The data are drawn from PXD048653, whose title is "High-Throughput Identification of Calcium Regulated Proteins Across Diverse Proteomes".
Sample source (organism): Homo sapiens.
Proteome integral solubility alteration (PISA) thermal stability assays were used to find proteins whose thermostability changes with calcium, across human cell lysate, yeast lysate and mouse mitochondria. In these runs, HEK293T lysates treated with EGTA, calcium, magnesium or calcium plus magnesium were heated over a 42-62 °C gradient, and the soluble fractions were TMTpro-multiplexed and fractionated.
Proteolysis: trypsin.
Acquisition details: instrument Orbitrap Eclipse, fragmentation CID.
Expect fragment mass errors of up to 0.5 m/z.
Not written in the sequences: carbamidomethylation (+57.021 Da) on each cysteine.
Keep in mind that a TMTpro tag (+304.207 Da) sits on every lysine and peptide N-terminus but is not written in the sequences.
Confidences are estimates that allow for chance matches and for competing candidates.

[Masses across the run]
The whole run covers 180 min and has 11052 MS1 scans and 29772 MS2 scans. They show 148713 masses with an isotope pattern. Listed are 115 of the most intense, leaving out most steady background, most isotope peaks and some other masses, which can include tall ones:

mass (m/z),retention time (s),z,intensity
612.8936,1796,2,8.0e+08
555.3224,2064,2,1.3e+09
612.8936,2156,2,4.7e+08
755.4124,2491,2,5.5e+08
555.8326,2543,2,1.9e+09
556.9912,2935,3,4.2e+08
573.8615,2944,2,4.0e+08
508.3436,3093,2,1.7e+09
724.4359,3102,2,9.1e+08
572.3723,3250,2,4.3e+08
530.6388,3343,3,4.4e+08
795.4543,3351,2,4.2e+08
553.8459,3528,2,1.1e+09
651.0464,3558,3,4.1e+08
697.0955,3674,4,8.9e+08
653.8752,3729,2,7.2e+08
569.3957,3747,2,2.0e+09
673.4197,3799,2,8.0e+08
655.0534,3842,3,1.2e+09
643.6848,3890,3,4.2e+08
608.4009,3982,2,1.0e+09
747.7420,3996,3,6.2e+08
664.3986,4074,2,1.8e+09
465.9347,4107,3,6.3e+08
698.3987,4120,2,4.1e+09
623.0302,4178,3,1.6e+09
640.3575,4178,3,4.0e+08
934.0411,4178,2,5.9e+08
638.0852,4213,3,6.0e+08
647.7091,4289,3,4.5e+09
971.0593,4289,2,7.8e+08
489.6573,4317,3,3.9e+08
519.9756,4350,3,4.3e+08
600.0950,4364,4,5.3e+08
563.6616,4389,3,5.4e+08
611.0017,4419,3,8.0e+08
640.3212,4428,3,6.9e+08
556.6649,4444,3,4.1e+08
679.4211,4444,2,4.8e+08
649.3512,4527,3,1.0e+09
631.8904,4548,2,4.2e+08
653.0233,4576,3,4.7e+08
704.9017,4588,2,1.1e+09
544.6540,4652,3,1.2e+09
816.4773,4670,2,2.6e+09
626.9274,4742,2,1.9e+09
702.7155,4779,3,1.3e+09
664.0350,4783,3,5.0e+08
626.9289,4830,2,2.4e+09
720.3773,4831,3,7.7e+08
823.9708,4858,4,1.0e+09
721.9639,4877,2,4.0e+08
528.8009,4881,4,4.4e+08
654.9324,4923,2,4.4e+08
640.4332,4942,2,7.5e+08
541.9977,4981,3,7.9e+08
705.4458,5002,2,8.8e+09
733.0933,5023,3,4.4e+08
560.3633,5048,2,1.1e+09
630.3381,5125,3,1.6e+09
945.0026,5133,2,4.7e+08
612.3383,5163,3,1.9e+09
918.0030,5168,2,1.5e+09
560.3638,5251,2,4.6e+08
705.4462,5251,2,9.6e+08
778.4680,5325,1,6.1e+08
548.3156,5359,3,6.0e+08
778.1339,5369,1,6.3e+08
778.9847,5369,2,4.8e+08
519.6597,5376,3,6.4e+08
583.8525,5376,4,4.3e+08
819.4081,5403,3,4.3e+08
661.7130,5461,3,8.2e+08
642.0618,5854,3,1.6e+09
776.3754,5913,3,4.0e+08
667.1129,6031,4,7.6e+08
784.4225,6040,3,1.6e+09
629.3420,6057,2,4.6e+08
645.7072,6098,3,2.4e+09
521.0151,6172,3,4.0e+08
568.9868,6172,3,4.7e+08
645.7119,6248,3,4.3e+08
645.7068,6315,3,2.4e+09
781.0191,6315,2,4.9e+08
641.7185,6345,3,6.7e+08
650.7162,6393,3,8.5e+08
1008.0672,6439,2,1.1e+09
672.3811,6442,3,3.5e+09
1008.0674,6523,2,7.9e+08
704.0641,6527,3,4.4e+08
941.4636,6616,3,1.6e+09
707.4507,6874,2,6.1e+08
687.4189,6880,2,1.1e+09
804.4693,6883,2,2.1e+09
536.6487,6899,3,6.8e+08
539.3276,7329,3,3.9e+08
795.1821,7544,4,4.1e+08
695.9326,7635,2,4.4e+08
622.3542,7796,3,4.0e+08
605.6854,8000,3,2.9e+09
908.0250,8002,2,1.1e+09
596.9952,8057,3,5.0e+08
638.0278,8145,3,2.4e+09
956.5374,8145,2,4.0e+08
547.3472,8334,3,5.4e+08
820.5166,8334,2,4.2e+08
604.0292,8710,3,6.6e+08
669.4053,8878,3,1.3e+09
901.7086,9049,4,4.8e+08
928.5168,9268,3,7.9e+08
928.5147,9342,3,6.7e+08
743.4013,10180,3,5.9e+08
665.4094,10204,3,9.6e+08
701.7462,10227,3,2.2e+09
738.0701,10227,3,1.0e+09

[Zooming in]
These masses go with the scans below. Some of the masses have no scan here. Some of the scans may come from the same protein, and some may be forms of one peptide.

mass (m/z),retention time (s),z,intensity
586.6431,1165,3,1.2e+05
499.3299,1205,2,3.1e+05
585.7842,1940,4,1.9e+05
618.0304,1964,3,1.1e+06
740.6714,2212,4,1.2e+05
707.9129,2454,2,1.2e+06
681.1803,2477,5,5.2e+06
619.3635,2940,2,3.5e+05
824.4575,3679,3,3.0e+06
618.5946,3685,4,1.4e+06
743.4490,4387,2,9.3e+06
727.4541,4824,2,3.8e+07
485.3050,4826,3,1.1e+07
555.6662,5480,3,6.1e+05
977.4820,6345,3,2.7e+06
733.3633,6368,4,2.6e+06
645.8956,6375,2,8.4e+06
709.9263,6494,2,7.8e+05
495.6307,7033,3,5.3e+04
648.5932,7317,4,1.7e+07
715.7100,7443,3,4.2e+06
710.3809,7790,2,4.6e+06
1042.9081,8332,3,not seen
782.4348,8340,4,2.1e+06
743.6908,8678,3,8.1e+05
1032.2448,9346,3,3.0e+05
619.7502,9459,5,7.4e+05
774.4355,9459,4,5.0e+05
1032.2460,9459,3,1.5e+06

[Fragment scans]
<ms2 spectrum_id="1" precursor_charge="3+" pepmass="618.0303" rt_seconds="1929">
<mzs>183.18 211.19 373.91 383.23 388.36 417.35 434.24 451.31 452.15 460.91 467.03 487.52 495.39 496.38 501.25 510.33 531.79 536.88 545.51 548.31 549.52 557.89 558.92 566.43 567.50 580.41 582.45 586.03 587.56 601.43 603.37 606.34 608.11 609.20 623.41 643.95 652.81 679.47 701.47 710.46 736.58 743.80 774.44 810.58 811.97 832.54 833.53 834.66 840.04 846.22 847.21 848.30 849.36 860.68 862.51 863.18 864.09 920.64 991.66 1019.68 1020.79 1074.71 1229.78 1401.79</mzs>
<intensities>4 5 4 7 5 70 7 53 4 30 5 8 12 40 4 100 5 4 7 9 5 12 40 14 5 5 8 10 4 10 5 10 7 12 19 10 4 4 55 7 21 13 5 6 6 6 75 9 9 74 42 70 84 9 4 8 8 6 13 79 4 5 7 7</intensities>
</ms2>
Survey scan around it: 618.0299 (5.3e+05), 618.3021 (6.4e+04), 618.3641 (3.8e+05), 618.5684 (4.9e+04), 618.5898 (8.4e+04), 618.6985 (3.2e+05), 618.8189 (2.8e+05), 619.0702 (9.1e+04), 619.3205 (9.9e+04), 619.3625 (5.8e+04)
Leading candidate: RPSSTSVPLGDK
Certainty: high
Fragment ions:
ion	m/z
y7^2 or b7^2	510.33
y7	1019.68
y5 or b5	833.53
b5^2 or y5^2	417.35
b11^2	701.47
y1	451.31
b8^2	558.92
b6^2	460.91
y4	736.58
y3	623.41
y2	566.43
a7	991.66
y3-NH3 or b9-H2O^2	606.34
b10^2	643.95
y2-H2O	548.31
b11	1401.79
y1-NH3	434.24
b9	1229.78
b6	920.64
y2 M+1	567.50
y6^2	467.03
y7 M+1	1020.79
y1 M+1	452.15

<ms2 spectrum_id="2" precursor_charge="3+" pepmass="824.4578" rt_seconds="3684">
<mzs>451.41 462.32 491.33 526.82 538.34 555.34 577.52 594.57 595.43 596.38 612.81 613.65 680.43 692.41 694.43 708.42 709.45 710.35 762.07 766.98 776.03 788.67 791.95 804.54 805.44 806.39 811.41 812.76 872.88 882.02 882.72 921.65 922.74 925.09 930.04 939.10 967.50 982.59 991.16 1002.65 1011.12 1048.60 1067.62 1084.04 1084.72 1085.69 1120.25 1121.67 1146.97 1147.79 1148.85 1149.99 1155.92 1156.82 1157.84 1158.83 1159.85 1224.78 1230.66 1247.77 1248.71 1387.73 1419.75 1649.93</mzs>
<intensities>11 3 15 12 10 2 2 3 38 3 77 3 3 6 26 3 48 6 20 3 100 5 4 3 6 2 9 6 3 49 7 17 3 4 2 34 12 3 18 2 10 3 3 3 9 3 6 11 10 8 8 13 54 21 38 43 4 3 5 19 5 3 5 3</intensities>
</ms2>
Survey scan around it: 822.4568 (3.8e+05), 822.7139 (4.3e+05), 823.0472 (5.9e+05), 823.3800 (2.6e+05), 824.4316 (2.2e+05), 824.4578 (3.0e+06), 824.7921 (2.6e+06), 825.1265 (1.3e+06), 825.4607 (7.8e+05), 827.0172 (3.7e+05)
Leading candidate: ADKEGDYYVLNGSK
Certainty: high
Fragment ions:
ion	m/z
b8^2	776.03
b6^2	612.81
b10^2	882.02
y4	709.45
y3	595.43
b11^2	939.10
b7^2	694.43
y8	1247.77
y12^2	991.16
y6	921.65
b2	491.33
b12^2	967.50
b4^2	526.82
y1	451.41
y2	538.34
b13^2	1011.12
y7	1084.72
y5-NH3	805.44
y4-NH3	692.41
y10	1419.75
y8 M+1	1248.71
y3 M+1	596.38
y13^2	1048.60
b6	1224.78
y7-NH3	1067.62
b3^2	462.32
y5-H2O	804.54
b9	1649.93
b7	1387.73
y6 M+1	922.74
y7 M+1	1085.69
b11-H2O^2	930.04
y5-NH3 M+1	806.39
b5^2	555.34

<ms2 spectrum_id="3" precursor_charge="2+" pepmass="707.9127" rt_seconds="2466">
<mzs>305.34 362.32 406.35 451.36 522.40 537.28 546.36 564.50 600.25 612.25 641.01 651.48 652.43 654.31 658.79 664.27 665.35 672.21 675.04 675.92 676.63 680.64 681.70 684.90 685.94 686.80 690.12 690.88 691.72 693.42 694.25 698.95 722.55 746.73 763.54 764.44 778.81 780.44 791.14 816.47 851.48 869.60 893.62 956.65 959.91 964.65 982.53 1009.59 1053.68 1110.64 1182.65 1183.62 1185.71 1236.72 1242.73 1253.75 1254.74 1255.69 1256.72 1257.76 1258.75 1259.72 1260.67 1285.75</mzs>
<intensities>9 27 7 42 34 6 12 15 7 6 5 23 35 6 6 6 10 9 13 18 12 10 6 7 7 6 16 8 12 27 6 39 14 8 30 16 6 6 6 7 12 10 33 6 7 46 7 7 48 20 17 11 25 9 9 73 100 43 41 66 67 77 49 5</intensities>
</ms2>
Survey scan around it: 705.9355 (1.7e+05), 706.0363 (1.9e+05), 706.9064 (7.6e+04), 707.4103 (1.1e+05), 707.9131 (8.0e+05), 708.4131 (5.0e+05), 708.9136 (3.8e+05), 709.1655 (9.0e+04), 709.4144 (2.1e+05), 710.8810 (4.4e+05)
Leading candidate: GPSFAEAK
Certainty: high
Fragment ions:
ion	m/z
y7	1053.68
b7	964.65
y1	451.36
precursor-H2O^2	698.95
y2	522.40
b6	893.62
b1	362.32
b4	693.42
y3	651.48
y4	722.55
y5-H2O	851.48
b3	546.36
y5	869.60
b4 M+1	694.25
y6	956.65

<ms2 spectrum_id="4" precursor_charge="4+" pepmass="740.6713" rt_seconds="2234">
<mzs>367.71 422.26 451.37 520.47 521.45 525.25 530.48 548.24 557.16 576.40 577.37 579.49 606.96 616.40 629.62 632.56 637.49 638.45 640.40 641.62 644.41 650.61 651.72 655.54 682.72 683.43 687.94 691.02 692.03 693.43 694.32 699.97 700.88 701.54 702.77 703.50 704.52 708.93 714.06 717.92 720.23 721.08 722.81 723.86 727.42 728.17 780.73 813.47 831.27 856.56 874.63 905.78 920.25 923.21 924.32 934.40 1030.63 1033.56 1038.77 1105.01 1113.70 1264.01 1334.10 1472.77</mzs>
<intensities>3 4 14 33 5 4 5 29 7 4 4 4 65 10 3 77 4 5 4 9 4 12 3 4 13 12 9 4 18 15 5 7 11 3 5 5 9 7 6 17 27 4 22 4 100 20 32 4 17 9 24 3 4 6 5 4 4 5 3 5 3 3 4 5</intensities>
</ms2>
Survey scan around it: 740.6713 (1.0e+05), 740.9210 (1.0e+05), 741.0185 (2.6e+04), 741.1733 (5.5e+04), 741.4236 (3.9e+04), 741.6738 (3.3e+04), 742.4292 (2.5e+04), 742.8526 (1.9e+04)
Leading candidate: SGAPPPSGSAVSTAPQPKPADK
Certainty: high
Fragment ions:
ion	m/z
b14-H2O^2	727.42
y6^2	632.56
b11^2	606.96
b3	520.47
y9^2	780.73
y2-H2O	548.24
y11^2	874.63
b13-H2O^2	692.03
y10^2	831.27
y1	451.37
b12^2	650.61
b13^2	700.88
y12^3	616.40
b12-H2O^2	641.62
b3 M+1	521.45
y3	637.49
y4^2	367.71

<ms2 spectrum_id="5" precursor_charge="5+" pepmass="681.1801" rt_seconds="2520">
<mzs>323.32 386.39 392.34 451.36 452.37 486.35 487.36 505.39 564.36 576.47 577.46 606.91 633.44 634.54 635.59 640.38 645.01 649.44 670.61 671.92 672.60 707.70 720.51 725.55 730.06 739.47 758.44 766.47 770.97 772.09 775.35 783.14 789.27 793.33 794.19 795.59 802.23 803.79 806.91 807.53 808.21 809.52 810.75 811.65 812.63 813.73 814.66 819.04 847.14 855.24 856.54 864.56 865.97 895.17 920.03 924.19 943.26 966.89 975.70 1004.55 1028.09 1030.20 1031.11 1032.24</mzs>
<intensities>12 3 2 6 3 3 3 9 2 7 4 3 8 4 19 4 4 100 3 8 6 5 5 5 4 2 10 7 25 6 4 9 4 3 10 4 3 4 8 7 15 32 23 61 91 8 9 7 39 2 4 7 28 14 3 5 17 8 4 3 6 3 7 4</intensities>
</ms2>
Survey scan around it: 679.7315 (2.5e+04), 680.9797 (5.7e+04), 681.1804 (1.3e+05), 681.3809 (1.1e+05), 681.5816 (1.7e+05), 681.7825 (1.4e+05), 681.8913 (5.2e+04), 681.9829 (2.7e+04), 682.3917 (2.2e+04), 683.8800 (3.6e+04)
Leading candidate: SSPAPNLAPASPGPAQLQLVREQMAAALRR
Certainty: very low
Fragment ions:
ion	m/z
b11^2	649.44
y27^3	943.26
b3	576.47
a2	451.36
b1	392.34

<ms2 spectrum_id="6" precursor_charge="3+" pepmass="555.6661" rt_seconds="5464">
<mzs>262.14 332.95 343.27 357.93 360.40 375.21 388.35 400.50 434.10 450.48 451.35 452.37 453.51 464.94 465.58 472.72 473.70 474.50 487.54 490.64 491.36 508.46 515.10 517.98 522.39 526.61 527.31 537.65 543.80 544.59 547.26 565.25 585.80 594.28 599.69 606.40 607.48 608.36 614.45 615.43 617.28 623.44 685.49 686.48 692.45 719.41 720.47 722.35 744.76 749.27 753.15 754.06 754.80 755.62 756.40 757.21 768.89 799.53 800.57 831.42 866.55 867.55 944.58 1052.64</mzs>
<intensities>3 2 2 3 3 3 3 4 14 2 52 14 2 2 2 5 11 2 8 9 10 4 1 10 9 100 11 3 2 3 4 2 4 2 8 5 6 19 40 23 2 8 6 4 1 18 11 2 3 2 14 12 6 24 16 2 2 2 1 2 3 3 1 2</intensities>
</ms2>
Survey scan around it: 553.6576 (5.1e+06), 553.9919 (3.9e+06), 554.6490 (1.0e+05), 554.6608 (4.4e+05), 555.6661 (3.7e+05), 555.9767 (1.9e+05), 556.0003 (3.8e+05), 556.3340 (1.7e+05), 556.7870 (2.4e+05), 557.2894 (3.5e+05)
Leading candidate: STILFNAYK
Certainty: high
Fragment ions:
ion	m/z
b7^2	526.61
y1	451.35
y2	614.45
b4	719.41
b5^2	434.10
y1 M+1	452.37
y5^2	473.70
b6^2	490.64
y3	685.49
b3	606.40
y4^2	400.50
b4^2	360.40
b5	866.55
y4	799.53

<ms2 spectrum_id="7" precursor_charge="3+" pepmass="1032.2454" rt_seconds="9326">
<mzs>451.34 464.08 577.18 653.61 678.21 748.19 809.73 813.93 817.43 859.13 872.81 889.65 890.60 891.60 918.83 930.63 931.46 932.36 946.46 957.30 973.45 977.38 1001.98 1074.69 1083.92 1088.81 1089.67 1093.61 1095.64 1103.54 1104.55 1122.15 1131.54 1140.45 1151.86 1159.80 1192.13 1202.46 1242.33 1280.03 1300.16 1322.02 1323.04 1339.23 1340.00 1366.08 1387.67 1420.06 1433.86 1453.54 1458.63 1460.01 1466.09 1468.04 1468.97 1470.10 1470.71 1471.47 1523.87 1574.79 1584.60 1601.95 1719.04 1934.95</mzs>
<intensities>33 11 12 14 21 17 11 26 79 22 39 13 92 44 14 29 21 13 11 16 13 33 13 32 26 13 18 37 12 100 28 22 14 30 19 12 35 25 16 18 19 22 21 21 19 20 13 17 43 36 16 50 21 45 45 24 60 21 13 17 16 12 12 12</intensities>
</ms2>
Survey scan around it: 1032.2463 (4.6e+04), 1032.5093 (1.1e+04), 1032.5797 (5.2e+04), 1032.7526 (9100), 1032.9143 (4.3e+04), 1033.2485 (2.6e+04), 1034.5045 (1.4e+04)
Leading candidate: IWNVIYEENCFKPQTIK
Certainty: high
Fragment ions:
ion	m/z
b12^2	1103.54
y5	890.60
b4	817.43
y5 M+1	891.60
y9^2	872.81
b6	1093.61
y1	451.34
b5	930.63
b5 M+1	931.46
y16^2	1339.23
b13^2	1151.86
y11^2	1001.98

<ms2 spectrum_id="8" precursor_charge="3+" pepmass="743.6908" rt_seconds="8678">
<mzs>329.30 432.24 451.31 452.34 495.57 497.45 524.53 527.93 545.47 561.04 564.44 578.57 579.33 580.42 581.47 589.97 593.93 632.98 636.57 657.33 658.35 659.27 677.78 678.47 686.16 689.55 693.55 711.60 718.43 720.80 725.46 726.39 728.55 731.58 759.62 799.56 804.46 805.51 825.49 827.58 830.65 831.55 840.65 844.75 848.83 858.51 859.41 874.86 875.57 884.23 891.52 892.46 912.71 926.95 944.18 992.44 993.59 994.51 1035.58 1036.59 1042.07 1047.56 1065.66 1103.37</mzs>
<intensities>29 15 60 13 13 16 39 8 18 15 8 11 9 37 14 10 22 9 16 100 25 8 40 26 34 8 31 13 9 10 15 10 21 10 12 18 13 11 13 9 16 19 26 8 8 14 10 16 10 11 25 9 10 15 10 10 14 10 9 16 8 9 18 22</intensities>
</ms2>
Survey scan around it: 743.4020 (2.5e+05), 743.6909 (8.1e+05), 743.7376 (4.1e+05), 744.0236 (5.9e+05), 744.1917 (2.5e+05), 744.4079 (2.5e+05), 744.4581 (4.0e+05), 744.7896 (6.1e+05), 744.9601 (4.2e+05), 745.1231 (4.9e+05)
Leading candidate: unknown

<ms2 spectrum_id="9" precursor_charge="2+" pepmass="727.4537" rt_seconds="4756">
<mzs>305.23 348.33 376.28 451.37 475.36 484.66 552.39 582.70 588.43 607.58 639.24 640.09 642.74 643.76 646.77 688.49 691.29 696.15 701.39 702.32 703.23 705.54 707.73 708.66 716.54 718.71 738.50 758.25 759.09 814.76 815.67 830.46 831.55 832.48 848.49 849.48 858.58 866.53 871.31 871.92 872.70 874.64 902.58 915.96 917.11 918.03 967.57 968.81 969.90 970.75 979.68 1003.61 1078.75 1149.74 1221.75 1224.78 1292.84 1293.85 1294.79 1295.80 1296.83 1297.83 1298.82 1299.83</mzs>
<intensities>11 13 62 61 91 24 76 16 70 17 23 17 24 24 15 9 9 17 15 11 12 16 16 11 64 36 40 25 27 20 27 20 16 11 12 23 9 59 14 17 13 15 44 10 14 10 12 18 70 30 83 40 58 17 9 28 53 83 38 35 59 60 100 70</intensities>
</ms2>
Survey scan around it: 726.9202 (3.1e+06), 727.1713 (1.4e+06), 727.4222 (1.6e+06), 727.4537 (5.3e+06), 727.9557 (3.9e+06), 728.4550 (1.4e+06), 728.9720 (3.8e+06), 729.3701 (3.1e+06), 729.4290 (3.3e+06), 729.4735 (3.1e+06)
Leading candidate: AVLQWTK
Certainty: high
Fragment ions:
ion	m/z
b2	475.36
y5	979.68
y2	552.39
b3	588.43
b4	716.54
b1	376.28
y1	451.37
y4	866.53
y6	1078.75
b5	902.58
b6	1003.61
y3	738.50
precursor-H2O^2	718.71
y4-NH3	849.48
a1	348.33
y4-H2O	848.49
a4	688.49

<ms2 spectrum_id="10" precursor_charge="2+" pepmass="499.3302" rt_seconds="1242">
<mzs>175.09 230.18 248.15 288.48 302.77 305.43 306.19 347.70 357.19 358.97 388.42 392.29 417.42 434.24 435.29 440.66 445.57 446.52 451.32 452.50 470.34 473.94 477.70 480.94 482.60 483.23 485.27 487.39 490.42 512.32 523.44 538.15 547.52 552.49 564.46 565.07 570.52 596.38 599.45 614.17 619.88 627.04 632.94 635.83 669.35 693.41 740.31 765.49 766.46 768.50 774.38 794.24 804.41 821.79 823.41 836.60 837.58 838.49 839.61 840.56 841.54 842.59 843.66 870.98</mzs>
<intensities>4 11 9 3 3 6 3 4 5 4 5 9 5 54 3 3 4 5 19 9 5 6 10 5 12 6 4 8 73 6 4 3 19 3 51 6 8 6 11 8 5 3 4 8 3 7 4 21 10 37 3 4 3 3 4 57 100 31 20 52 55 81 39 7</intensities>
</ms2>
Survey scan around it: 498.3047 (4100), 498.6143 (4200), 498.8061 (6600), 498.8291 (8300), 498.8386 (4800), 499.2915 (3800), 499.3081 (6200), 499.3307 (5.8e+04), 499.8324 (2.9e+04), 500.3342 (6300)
Leading candidate: unknown

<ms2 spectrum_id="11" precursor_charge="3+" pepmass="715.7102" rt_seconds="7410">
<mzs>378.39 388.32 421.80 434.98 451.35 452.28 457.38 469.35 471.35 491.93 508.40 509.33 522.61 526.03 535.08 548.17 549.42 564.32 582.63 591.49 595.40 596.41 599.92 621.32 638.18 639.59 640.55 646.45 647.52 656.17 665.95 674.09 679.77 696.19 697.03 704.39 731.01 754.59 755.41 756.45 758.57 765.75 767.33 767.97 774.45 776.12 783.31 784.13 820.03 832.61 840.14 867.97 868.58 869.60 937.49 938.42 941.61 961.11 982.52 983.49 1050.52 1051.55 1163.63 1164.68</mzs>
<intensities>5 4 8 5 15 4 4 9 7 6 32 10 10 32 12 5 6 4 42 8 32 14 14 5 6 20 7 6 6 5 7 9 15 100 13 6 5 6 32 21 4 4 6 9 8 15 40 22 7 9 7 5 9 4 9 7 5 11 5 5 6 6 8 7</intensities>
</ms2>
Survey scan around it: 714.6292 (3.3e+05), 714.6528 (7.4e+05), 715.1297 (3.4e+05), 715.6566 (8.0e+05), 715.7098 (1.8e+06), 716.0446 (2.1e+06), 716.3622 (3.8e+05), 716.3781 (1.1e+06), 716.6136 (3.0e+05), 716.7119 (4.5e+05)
Leading candidate: ENMEELLNLCSGK
Certainty: high
Fragment ions:
ion	m/z
b9^2	696.19
b7^2	582.63
y3	595.40
b6^2	526.03
y2	508.40
y4	755.41
b8^2	639.59
y1	451.35
b10^2	776.12
y3 M+1	596.41
y2 M+1	509.33
b5	937.49
y5	868.58
b5^2	469.35
b7	1163.63
b7 M+1	1164.68
b6	1050.52
y6^2	491.93
y6	982.52
y1 M+1	452.28
y5 M+1	869.60

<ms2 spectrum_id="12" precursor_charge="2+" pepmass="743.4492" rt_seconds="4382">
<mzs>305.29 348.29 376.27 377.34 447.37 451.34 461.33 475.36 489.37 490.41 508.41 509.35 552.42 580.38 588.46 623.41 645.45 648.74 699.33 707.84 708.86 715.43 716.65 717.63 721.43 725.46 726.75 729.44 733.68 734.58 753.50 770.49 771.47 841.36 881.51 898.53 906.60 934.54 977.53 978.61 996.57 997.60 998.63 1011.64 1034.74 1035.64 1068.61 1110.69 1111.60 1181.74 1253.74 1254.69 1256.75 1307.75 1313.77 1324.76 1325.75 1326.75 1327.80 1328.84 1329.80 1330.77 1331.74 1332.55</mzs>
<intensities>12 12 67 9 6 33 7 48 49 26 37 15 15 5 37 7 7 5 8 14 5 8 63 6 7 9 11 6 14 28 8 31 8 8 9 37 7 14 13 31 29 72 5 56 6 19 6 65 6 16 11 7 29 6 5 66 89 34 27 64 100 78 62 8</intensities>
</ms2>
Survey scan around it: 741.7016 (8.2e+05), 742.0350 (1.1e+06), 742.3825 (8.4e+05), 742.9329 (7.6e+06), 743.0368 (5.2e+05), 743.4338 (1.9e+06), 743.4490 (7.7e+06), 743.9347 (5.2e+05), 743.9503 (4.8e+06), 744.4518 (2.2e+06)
Compared with scan 9, this peptide measures about 31.99 Da heavier. Recurring here: that scan's b1, b2, b3, b4, y1 and y2. Shifted by that mass: that scan's b5 to 934.54, b6 to 1035.64, y3 to 770.49, y4 to 898.53, y5 to 1011.64.
Leading candidate: AVLQW(diox)TK
Certainty: fairly high
Fragment ions:
ion	m/z
b1	376.27
y6	1110.69
b4	716.65
y5	1011.64
b2	475.36
y4	898.53
b3	588.46
y1	451.34
y3	770.49
precursor-H2O^2	734.58
b6	1035.64
y2	552.42
b5	934.54
a1	348.29
y4-NH3	881.51
b1 M+1	377.34
y3 M+1	771.47
y3-NH3	753.50
a5	906.60
a2	447.37
y6 M+1	1111.60
b4 M+1	717.63

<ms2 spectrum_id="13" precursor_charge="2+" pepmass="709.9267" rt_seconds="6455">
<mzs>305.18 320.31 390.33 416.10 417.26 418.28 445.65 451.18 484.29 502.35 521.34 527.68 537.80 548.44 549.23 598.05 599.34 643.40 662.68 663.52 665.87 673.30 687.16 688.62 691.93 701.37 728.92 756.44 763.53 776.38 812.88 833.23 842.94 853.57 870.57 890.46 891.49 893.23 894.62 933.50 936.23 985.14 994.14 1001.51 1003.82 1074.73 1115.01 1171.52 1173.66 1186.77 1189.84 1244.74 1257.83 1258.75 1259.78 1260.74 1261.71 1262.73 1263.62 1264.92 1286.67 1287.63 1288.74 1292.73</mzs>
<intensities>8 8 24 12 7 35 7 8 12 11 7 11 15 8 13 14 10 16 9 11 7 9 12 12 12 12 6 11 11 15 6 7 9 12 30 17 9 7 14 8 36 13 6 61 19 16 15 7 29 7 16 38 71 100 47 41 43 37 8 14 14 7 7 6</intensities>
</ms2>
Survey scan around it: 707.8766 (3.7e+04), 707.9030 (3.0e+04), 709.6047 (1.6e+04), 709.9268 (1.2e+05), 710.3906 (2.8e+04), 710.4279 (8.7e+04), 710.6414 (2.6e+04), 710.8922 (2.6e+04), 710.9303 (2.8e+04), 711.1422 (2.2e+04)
Leading candidate: LMNLGGLAVAR
Certainty: high
Fragment ions:
ion	m/z
y10	1001.51
b10	1244.74
b1	418.28
y9	870.57
b9	1173.66
a1	390.33
b6	890.46
b8	1074.73
y7	643.40
b4	776.38
b2	549.23
b3	663.52
y8	756.44
b6 M+1	891.49
a2	521.34

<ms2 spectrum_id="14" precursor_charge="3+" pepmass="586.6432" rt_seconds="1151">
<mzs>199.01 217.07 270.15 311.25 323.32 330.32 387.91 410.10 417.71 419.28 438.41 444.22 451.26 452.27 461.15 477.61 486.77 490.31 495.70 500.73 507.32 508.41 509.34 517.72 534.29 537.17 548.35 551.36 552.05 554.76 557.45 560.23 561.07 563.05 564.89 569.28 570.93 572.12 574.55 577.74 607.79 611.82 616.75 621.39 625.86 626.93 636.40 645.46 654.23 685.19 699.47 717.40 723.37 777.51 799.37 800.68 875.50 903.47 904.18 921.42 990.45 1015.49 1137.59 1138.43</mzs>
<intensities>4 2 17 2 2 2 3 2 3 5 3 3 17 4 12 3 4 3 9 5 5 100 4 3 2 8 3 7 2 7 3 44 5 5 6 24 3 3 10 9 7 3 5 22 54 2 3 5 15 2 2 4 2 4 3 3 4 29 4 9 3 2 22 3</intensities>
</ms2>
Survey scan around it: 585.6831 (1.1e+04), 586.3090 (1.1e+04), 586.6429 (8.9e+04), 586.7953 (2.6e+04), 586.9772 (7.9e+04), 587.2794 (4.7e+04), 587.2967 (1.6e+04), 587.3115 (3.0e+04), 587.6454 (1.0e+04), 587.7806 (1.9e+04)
Leading candidate: ENNDGSSEIGK
Certainty: high
Fragment ions:
ion	m/z
y2	508.41
b9^2	625.86
b8-H2O^2	560.23
b6-H2O	903.47
b8^2	569.28
b8	1137.59
y3	621.39
y1	451.26
b6^2	461.15
b7-H2O^2	495.70
b6	921.42
y5^2	419.28
y2 M+1	509.34
b4	777.51
b8 M+1	1138.43
b5^2	417.71
b2	548.35
y2-H2O	490.31
b7-H2O	990.45

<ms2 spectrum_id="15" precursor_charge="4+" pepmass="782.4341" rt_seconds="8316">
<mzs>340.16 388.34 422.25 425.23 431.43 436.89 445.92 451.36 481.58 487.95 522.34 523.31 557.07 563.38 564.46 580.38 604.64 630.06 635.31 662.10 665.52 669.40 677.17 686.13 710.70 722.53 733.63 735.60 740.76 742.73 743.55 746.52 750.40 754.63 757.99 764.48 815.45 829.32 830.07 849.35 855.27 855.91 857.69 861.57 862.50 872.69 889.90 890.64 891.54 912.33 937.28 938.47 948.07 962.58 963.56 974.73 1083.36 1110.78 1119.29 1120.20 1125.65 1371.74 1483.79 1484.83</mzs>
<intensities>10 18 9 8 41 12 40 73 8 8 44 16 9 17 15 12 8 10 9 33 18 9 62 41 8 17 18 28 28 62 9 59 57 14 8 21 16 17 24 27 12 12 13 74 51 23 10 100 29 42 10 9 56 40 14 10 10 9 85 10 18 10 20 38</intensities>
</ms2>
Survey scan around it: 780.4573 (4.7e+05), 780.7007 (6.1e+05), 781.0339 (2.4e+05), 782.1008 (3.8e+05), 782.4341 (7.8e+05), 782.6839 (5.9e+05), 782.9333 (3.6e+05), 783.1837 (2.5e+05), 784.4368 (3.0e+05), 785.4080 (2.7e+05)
Compared with scan 7, the neutral mass is about 31.99 Da heavier. Shared peaks include scan 7's y1, y5 and y9^2. Shifted by that mass, divided by the ion's charge: that scan's b4 to 849.35, b5 to 962.58, b6 to 1125.65, b12^2 to 1119.29.
Leading candidate: IW(diox)NVIYEENCFKPQTIK
Certainty: fairly high
Fragment ions:
ion	m/z
y5	890.64
b12^2	1119.29
y1	451.36
b3	750.40
y5^2	445.92
b5	962.58
y6^2	662.10
y5 M+1	891.54
y7^2	735.60
b4	849.35
y9^2	872.69
b6	1125.65
y3	665.52
b6^2	563.38
a3 or y12^3	722.53
b10^2	829.32
y8^2	815.45
y2	564.46
b5 M+1	963.56
y12^2	1083.36
y10^2	937.28
b4^2	425.23

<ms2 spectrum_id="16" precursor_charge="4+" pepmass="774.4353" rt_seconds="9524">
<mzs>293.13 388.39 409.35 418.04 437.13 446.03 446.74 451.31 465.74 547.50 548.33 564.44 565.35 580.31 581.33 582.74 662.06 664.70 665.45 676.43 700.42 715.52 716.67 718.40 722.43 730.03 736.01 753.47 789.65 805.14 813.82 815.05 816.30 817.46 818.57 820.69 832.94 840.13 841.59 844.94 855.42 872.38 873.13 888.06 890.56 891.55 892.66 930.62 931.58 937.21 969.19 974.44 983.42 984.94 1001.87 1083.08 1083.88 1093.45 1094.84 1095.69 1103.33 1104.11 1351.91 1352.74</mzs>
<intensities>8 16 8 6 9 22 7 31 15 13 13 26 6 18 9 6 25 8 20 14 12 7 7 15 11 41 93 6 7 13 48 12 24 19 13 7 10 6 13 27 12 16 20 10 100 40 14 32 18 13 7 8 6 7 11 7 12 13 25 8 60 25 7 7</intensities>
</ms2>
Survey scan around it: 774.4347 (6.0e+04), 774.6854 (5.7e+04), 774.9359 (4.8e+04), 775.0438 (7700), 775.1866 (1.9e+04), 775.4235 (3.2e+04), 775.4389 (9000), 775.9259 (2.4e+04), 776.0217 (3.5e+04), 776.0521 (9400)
The same neutral mass as scan 7, in a different charge state, but 3 min later. Recurring here: that scan's b5, b12^2, y1, y5, y9^2 and y11^2.
Leading candidate: IWNVIYEENCFKPQTIK
Certainty: high
Fragment ions:
ion	m/z
y5	890.56
b12^2	1103.33
b10^2	813.82
y5 M+1	891.55
b5	930.62
y1	451.31
y2	564.44
y6^2 or y11-H2O^3	662.06
y5^2	446.03
y3	665.45
b5 M+1	931.58
y9^2	872.38
b3	718.40
b5^2	465.74
b8^2	676.43
b6^2 or y2-NH3	547.50
y10^2	937.21
b3-H2O	700.42
y12^3	722.43
y11^2	1001.87
b4^2	409.35
b8	1351.91
b8 M+1	1352.74
y12^2	1083.08
y2 M+1	565.35

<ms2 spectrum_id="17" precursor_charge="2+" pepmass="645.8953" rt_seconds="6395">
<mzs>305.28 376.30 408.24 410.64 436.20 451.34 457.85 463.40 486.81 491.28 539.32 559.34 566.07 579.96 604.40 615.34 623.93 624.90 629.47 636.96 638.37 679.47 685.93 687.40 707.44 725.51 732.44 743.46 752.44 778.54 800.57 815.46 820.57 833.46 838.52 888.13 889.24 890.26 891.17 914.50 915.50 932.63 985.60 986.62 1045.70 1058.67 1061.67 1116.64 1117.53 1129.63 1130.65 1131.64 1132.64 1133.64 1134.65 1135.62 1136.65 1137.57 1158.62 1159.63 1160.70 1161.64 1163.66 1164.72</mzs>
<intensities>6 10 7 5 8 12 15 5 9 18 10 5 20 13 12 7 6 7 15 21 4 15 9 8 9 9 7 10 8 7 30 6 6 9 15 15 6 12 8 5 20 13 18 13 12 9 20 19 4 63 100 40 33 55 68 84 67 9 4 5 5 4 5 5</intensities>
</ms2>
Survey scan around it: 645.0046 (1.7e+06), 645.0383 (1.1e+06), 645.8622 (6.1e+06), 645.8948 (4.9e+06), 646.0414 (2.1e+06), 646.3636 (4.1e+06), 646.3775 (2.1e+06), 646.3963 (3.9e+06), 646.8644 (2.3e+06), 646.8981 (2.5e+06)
Leading candidate: WIQTVLAR
Certainty: fairly high
Fragment ions:
ion	m/z
y7	800.57
precursor-H2O^2	636.96
b5-NH3	915.50
b7	1116.64
b1	491.28
b5	932.63
b2	604.40
b6	1045.70
b4	833.46
y6	687.40
b3	732.44
b4-H2O	815.46
a1	463.40
b5-H2O	914.50
y5	559.34
b7 M+1	1117.53

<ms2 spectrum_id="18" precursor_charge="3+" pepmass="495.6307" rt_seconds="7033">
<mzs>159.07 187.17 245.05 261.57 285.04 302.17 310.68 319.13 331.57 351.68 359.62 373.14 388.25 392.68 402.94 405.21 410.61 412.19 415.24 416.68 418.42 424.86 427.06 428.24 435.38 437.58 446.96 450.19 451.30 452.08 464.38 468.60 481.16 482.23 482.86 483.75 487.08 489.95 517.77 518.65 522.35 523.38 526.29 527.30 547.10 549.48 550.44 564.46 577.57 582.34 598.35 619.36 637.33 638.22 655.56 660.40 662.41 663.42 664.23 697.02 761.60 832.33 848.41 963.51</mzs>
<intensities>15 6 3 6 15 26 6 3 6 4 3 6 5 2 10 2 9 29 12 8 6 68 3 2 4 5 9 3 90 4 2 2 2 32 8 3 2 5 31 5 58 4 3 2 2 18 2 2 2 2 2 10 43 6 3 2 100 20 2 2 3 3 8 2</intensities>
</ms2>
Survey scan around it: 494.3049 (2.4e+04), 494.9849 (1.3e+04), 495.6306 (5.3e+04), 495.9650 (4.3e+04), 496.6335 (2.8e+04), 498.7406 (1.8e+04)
Leading candidate: LMLWDAK
Certainty: high
Fragment ions:
ion	m/z
b3	662.41
y1	451.30
b4^2	424.86
y2	522.35
y3	637.33
b5^2	482.23
b6^2	517.77
y4^2	412.19
b3 M+1	663.42
b2	549.48
immonium W	159.07
y3-H2O	619.36
b4	848.41
b1	418.42
y3 M+1	638.22
y2 M+1	523.38
y3^2	319.13
b5	963.51
b2 M+1	550.44

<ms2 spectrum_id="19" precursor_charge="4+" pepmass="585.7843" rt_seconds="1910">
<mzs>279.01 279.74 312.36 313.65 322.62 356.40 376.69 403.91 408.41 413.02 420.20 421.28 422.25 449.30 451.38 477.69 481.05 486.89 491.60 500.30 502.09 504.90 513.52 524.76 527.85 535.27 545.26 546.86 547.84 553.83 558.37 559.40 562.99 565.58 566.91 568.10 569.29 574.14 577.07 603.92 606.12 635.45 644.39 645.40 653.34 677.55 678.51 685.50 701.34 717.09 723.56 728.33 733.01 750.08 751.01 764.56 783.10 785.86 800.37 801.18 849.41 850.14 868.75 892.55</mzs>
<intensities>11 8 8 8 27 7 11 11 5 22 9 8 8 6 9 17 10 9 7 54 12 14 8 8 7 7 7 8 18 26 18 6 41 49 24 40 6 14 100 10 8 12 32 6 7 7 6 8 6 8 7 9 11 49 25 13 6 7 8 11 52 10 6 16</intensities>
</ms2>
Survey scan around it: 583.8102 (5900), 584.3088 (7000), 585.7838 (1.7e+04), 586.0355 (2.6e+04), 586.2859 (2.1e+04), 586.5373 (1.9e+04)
Leading candidate: DHSPTPSVFNSDEERYR
Certainty: high
Fragment ions:
ion	m/z
y12^3	500.30
y12^2	750.08
b3	644.39
b3^2	322.62
y7^2	477.69
y15^2	892.55
y5^2	376.69
b1	420.20
y4^2	312.36
y13^2	800.37
b3 M+1	645.40
y11^2	701.34

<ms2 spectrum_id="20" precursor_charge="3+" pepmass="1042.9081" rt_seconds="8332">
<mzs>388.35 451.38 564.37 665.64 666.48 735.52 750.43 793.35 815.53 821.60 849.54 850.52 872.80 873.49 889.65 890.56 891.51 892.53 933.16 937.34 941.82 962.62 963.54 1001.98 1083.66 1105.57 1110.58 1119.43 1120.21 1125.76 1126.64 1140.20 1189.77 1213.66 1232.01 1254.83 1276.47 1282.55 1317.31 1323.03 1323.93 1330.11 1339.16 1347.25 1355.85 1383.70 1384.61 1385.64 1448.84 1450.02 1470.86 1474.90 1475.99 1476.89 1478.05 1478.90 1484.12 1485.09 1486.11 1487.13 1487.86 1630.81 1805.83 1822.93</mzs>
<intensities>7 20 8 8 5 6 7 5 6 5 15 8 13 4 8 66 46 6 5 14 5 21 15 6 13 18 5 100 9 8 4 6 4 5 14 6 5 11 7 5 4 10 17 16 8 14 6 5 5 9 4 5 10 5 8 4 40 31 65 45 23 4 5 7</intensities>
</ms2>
Same neutral mass as scan 15, at another charge and at about the same time. Recurring here: scan 15's y1, y2, y3, y5, y7^2, y8^2, y9^2 and y10^2.
Leading candidate: IW(diox)NVIYEENCFKPQTIK
Certainty: fairly high
Fragment ions:
ion	m/z
b12^2	1119.43
y5	890.56
y5 M+1	891.51
b5	962.62
y1	451.38
b16^2	1339.16
b5 M+1	963.54
b4	849.54
y10^2	937.34
b14^2	1232.01
b8	1383.70
y9^2	872.80
b15^2	1282.55
b16-H2O^2 or b16-NH3^2	1330.11
b6	1125.76
b4 M+1	850.52
y3	665.64
y2	564.37
b3	750.43
y7^2	735.52
b8 M+1	1384.61
y8^2	815.53
b7	1254.83
y6	1323.03
y6 M+1	1323.93
b6 M+1	1126.64
y5-NH3	873.49

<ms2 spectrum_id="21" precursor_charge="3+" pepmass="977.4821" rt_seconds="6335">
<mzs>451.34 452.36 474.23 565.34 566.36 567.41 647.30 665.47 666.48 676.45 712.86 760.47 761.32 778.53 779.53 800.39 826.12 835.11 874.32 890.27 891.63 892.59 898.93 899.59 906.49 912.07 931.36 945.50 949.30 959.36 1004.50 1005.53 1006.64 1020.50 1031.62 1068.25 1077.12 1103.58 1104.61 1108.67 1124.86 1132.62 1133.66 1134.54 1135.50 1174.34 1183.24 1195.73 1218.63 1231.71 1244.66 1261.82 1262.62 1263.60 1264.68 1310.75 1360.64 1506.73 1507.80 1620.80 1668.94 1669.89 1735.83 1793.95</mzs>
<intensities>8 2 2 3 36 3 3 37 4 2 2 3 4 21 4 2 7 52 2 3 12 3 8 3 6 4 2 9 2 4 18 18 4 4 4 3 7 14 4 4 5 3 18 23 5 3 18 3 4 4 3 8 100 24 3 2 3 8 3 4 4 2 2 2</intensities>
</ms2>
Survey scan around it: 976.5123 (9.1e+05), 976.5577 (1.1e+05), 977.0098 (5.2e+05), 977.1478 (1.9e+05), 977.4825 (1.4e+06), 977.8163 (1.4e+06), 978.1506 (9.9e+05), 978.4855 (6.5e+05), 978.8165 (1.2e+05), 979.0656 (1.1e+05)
Leading candidate: NQEDDVEQPFNDSGCLLVDK
Certainty: high
Fragment ions:
ion	m/z
b8	1262.62
y12^2	835.11
y3	665.47
y2	566.36
b8 M+1	1263.60
b7	1134.54
y4	778.53
b17^2	1133.66
b18^2	1183.24
b6	1005.53
y15-NH3^2 or y15-H2O^2	1004.50
y5	891.63
b10	1506.73
y1	451.34
y13^2	898.93
b16^2	1077.12
b5	906.49
b7 M+1	1135.50
b15^2	1020.50
b13^2	912.07
y4 M+1	779.53
b11	1620.80
y3 M+1	666.48
y7	1108.67
y12	1668.94
b6 M+1	1006.64
b19-H2O^2	1231.71
b8-H2O	1244.66
y2 M+1	567.41
y5 M+1	892.59
y8	1195.73
y4-H2O	760.47
b10 M+1	1507.80
y9	1310.75
b12	1735.83
y12 M+1	1669.89
y10^2	712.86
y1 M+1	452.36
b3	676.45

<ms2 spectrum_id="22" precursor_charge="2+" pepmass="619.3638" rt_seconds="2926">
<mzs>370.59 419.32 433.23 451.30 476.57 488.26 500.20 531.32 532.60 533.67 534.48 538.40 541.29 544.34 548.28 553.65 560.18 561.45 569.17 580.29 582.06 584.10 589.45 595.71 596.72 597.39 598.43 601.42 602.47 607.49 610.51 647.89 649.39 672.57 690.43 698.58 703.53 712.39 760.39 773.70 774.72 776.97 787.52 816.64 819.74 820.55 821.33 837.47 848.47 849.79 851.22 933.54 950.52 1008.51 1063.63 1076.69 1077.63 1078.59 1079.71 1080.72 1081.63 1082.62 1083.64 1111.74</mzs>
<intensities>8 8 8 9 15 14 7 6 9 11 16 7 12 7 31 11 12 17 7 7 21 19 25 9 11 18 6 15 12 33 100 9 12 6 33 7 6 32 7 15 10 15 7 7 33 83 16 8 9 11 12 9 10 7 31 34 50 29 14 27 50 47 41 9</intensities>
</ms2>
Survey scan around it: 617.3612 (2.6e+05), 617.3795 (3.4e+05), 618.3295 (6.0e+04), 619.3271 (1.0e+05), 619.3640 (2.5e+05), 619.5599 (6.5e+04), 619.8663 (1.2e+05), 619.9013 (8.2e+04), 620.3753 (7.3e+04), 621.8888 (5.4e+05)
Leading candidate: NGITPYLR
Certainty: high
Fragment ions:
ion	m/z
precursor-H2O^2	610.51
b4	690.43
y7	819.74
b7	1063.63
y4	548.28
b3	589.45
a3	561.45
b2	476.57
y5	649.39
b6	950.52
y3	451.30
b6-NH3	933.54
y3-H2O	433.23
b1	419.32
b5	787.52
y4-NH3	531.32
b4-H2O	672.57

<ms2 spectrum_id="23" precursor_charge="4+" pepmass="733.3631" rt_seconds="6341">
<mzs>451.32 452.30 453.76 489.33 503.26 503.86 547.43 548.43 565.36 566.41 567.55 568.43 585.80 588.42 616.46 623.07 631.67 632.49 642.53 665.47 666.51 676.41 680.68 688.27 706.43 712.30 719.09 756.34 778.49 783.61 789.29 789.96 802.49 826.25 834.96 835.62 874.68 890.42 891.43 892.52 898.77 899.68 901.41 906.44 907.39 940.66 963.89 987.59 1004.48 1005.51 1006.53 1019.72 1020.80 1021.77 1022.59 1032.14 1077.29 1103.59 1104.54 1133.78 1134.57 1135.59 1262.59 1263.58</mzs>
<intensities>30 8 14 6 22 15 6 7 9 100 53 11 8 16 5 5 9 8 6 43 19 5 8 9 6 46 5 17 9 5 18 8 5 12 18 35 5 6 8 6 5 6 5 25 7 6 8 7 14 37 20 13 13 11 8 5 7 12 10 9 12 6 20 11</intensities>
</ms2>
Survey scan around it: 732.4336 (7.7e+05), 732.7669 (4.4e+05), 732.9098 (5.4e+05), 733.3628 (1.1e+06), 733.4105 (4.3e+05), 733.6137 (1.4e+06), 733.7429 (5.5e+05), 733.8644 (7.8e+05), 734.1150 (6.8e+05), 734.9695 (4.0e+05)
Same neutral mass as scan 21, at another charge and at about the same time. Shared peaks include that scan's b8, b15^2, b17^2, y1, y2, y3, y4 and y12^2.
Leading candidate: NQEDDVEQPFNDSGCLLVDK
Certainty: high
Fragment ions:
ion	m/z
y2	566.41
y3	665.47
b6	1005.51
y1	451.32
b5	906.44
b8	1262.59
b6 M+1	1006.53
y3 M+1	666.51
y12^2	834.96
b5^2	453.76
b15^2	1020.80
b7	1134.57
b8 M+1	1263.58
b17^2	1133.78
y4	778.49
y1 M+1	452.30
b5 M+1	907.39
y2-H2O	548.43
b6-H2O	987.59
b14^2	940.66
b2	547.43
b7 M+1	1135.59
b3	676.41
y5-NH3	874.68

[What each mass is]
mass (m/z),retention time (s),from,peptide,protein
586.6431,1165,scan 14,ENNDGSSEIGK,CLSPN
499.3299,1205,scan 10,unlabelled,-
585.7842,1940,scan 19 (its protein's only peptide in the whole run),DHSPTPSVFNSDEERYR,FIP1L1 (rests on one peptide)
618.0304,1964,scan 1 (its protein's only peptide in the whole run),RPSSTSVPLGDK,NDE1 (rests on one peptide)
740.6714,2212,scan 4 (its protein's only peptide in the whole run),SGAPPPSGSAVSTAPQPKPADK,SRPK1 (rests on one peptide)
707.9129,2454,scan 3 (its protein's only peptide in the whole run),GPSFAEAK,TDRD3 (rests on one peptide)
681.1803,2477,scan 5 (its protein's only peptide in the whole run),SSPAPNLAPASPGPAQLQLVREQMAAALRR (only a guess),"KANK3, if the peptide is right (rests on one peptide)"
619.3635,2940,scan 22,NGITPYLR,UBR1
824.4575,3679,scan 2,ADKEGDYYVLNGSK,ACADSB
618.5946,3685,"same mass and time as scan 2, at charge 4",ADKEGDYYVLNGSK,ACADSB
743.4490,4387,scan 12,AVLQW(diox)TK,ERO1A
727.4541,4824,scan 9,AVLQWTK,ERO1A
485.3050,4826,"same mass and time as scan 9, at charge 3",AVLQWTK,ERO1A
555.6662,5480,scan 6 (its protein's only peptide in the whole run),STILFNAYK,IFT52 (rests on one peptide)
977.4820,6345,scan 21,NQEDDVEQPFNDSGCLLVDK,CLSPN
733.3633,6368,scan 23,NQEDDVEQPFNDSGCLLVDK,CLSPN
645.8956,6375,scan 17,WIQTVLAR,UBR1
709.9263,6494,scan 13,LMNLGGLAVAR,TAGLN2
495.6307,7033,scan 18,LMLWDAK,UBR1
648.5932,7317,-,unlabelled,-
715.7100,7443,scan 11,ENMEELLNLCSGK,CLSPN
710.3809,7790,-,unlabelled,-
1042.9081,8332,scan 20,IW(diox)NVIYEENCFKPQTIK,ERO1A
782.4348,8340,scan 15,IW(diox)NVIYEENCFKPQTIK,ERO1A
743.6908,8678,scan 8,unlabelled,-
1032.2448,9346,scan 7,IWNVIYEENCFKPQTIK,ERO1A
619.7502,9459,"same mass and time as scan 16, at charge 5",IWNVIYEENCFKPQTIK,ERO1A
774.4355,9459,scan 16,IWNVIYEENCFKPQTIK,ERO1A
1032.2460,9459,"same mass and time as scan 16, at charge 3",IWNVIYEENCFKPQTIK,ERO1A

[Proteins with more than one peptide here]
- Scans 7, 9, 12, 15, 16 and 20: 2 peptides of ERO1-like protein alpha (ERO1A, Q96HE7). These scans cover residues 151-157 and 199-215 of its 468 residues.
- Scans 11, 14, 21 and 23: 3 peptides of Claspin (CLSPN, Q9HAW4). These scans cover residues 193-212, 698-708 and 935-947 of its 1339 residues.
- Scans 17, 18 and 22: 3 peptides of E3 ubiquitin-protein ligase UBR1 (UBR1, Q8IWV7). These scans cover residues 355-361, 1235-1242 and 1503-1510 of its 1749 residues.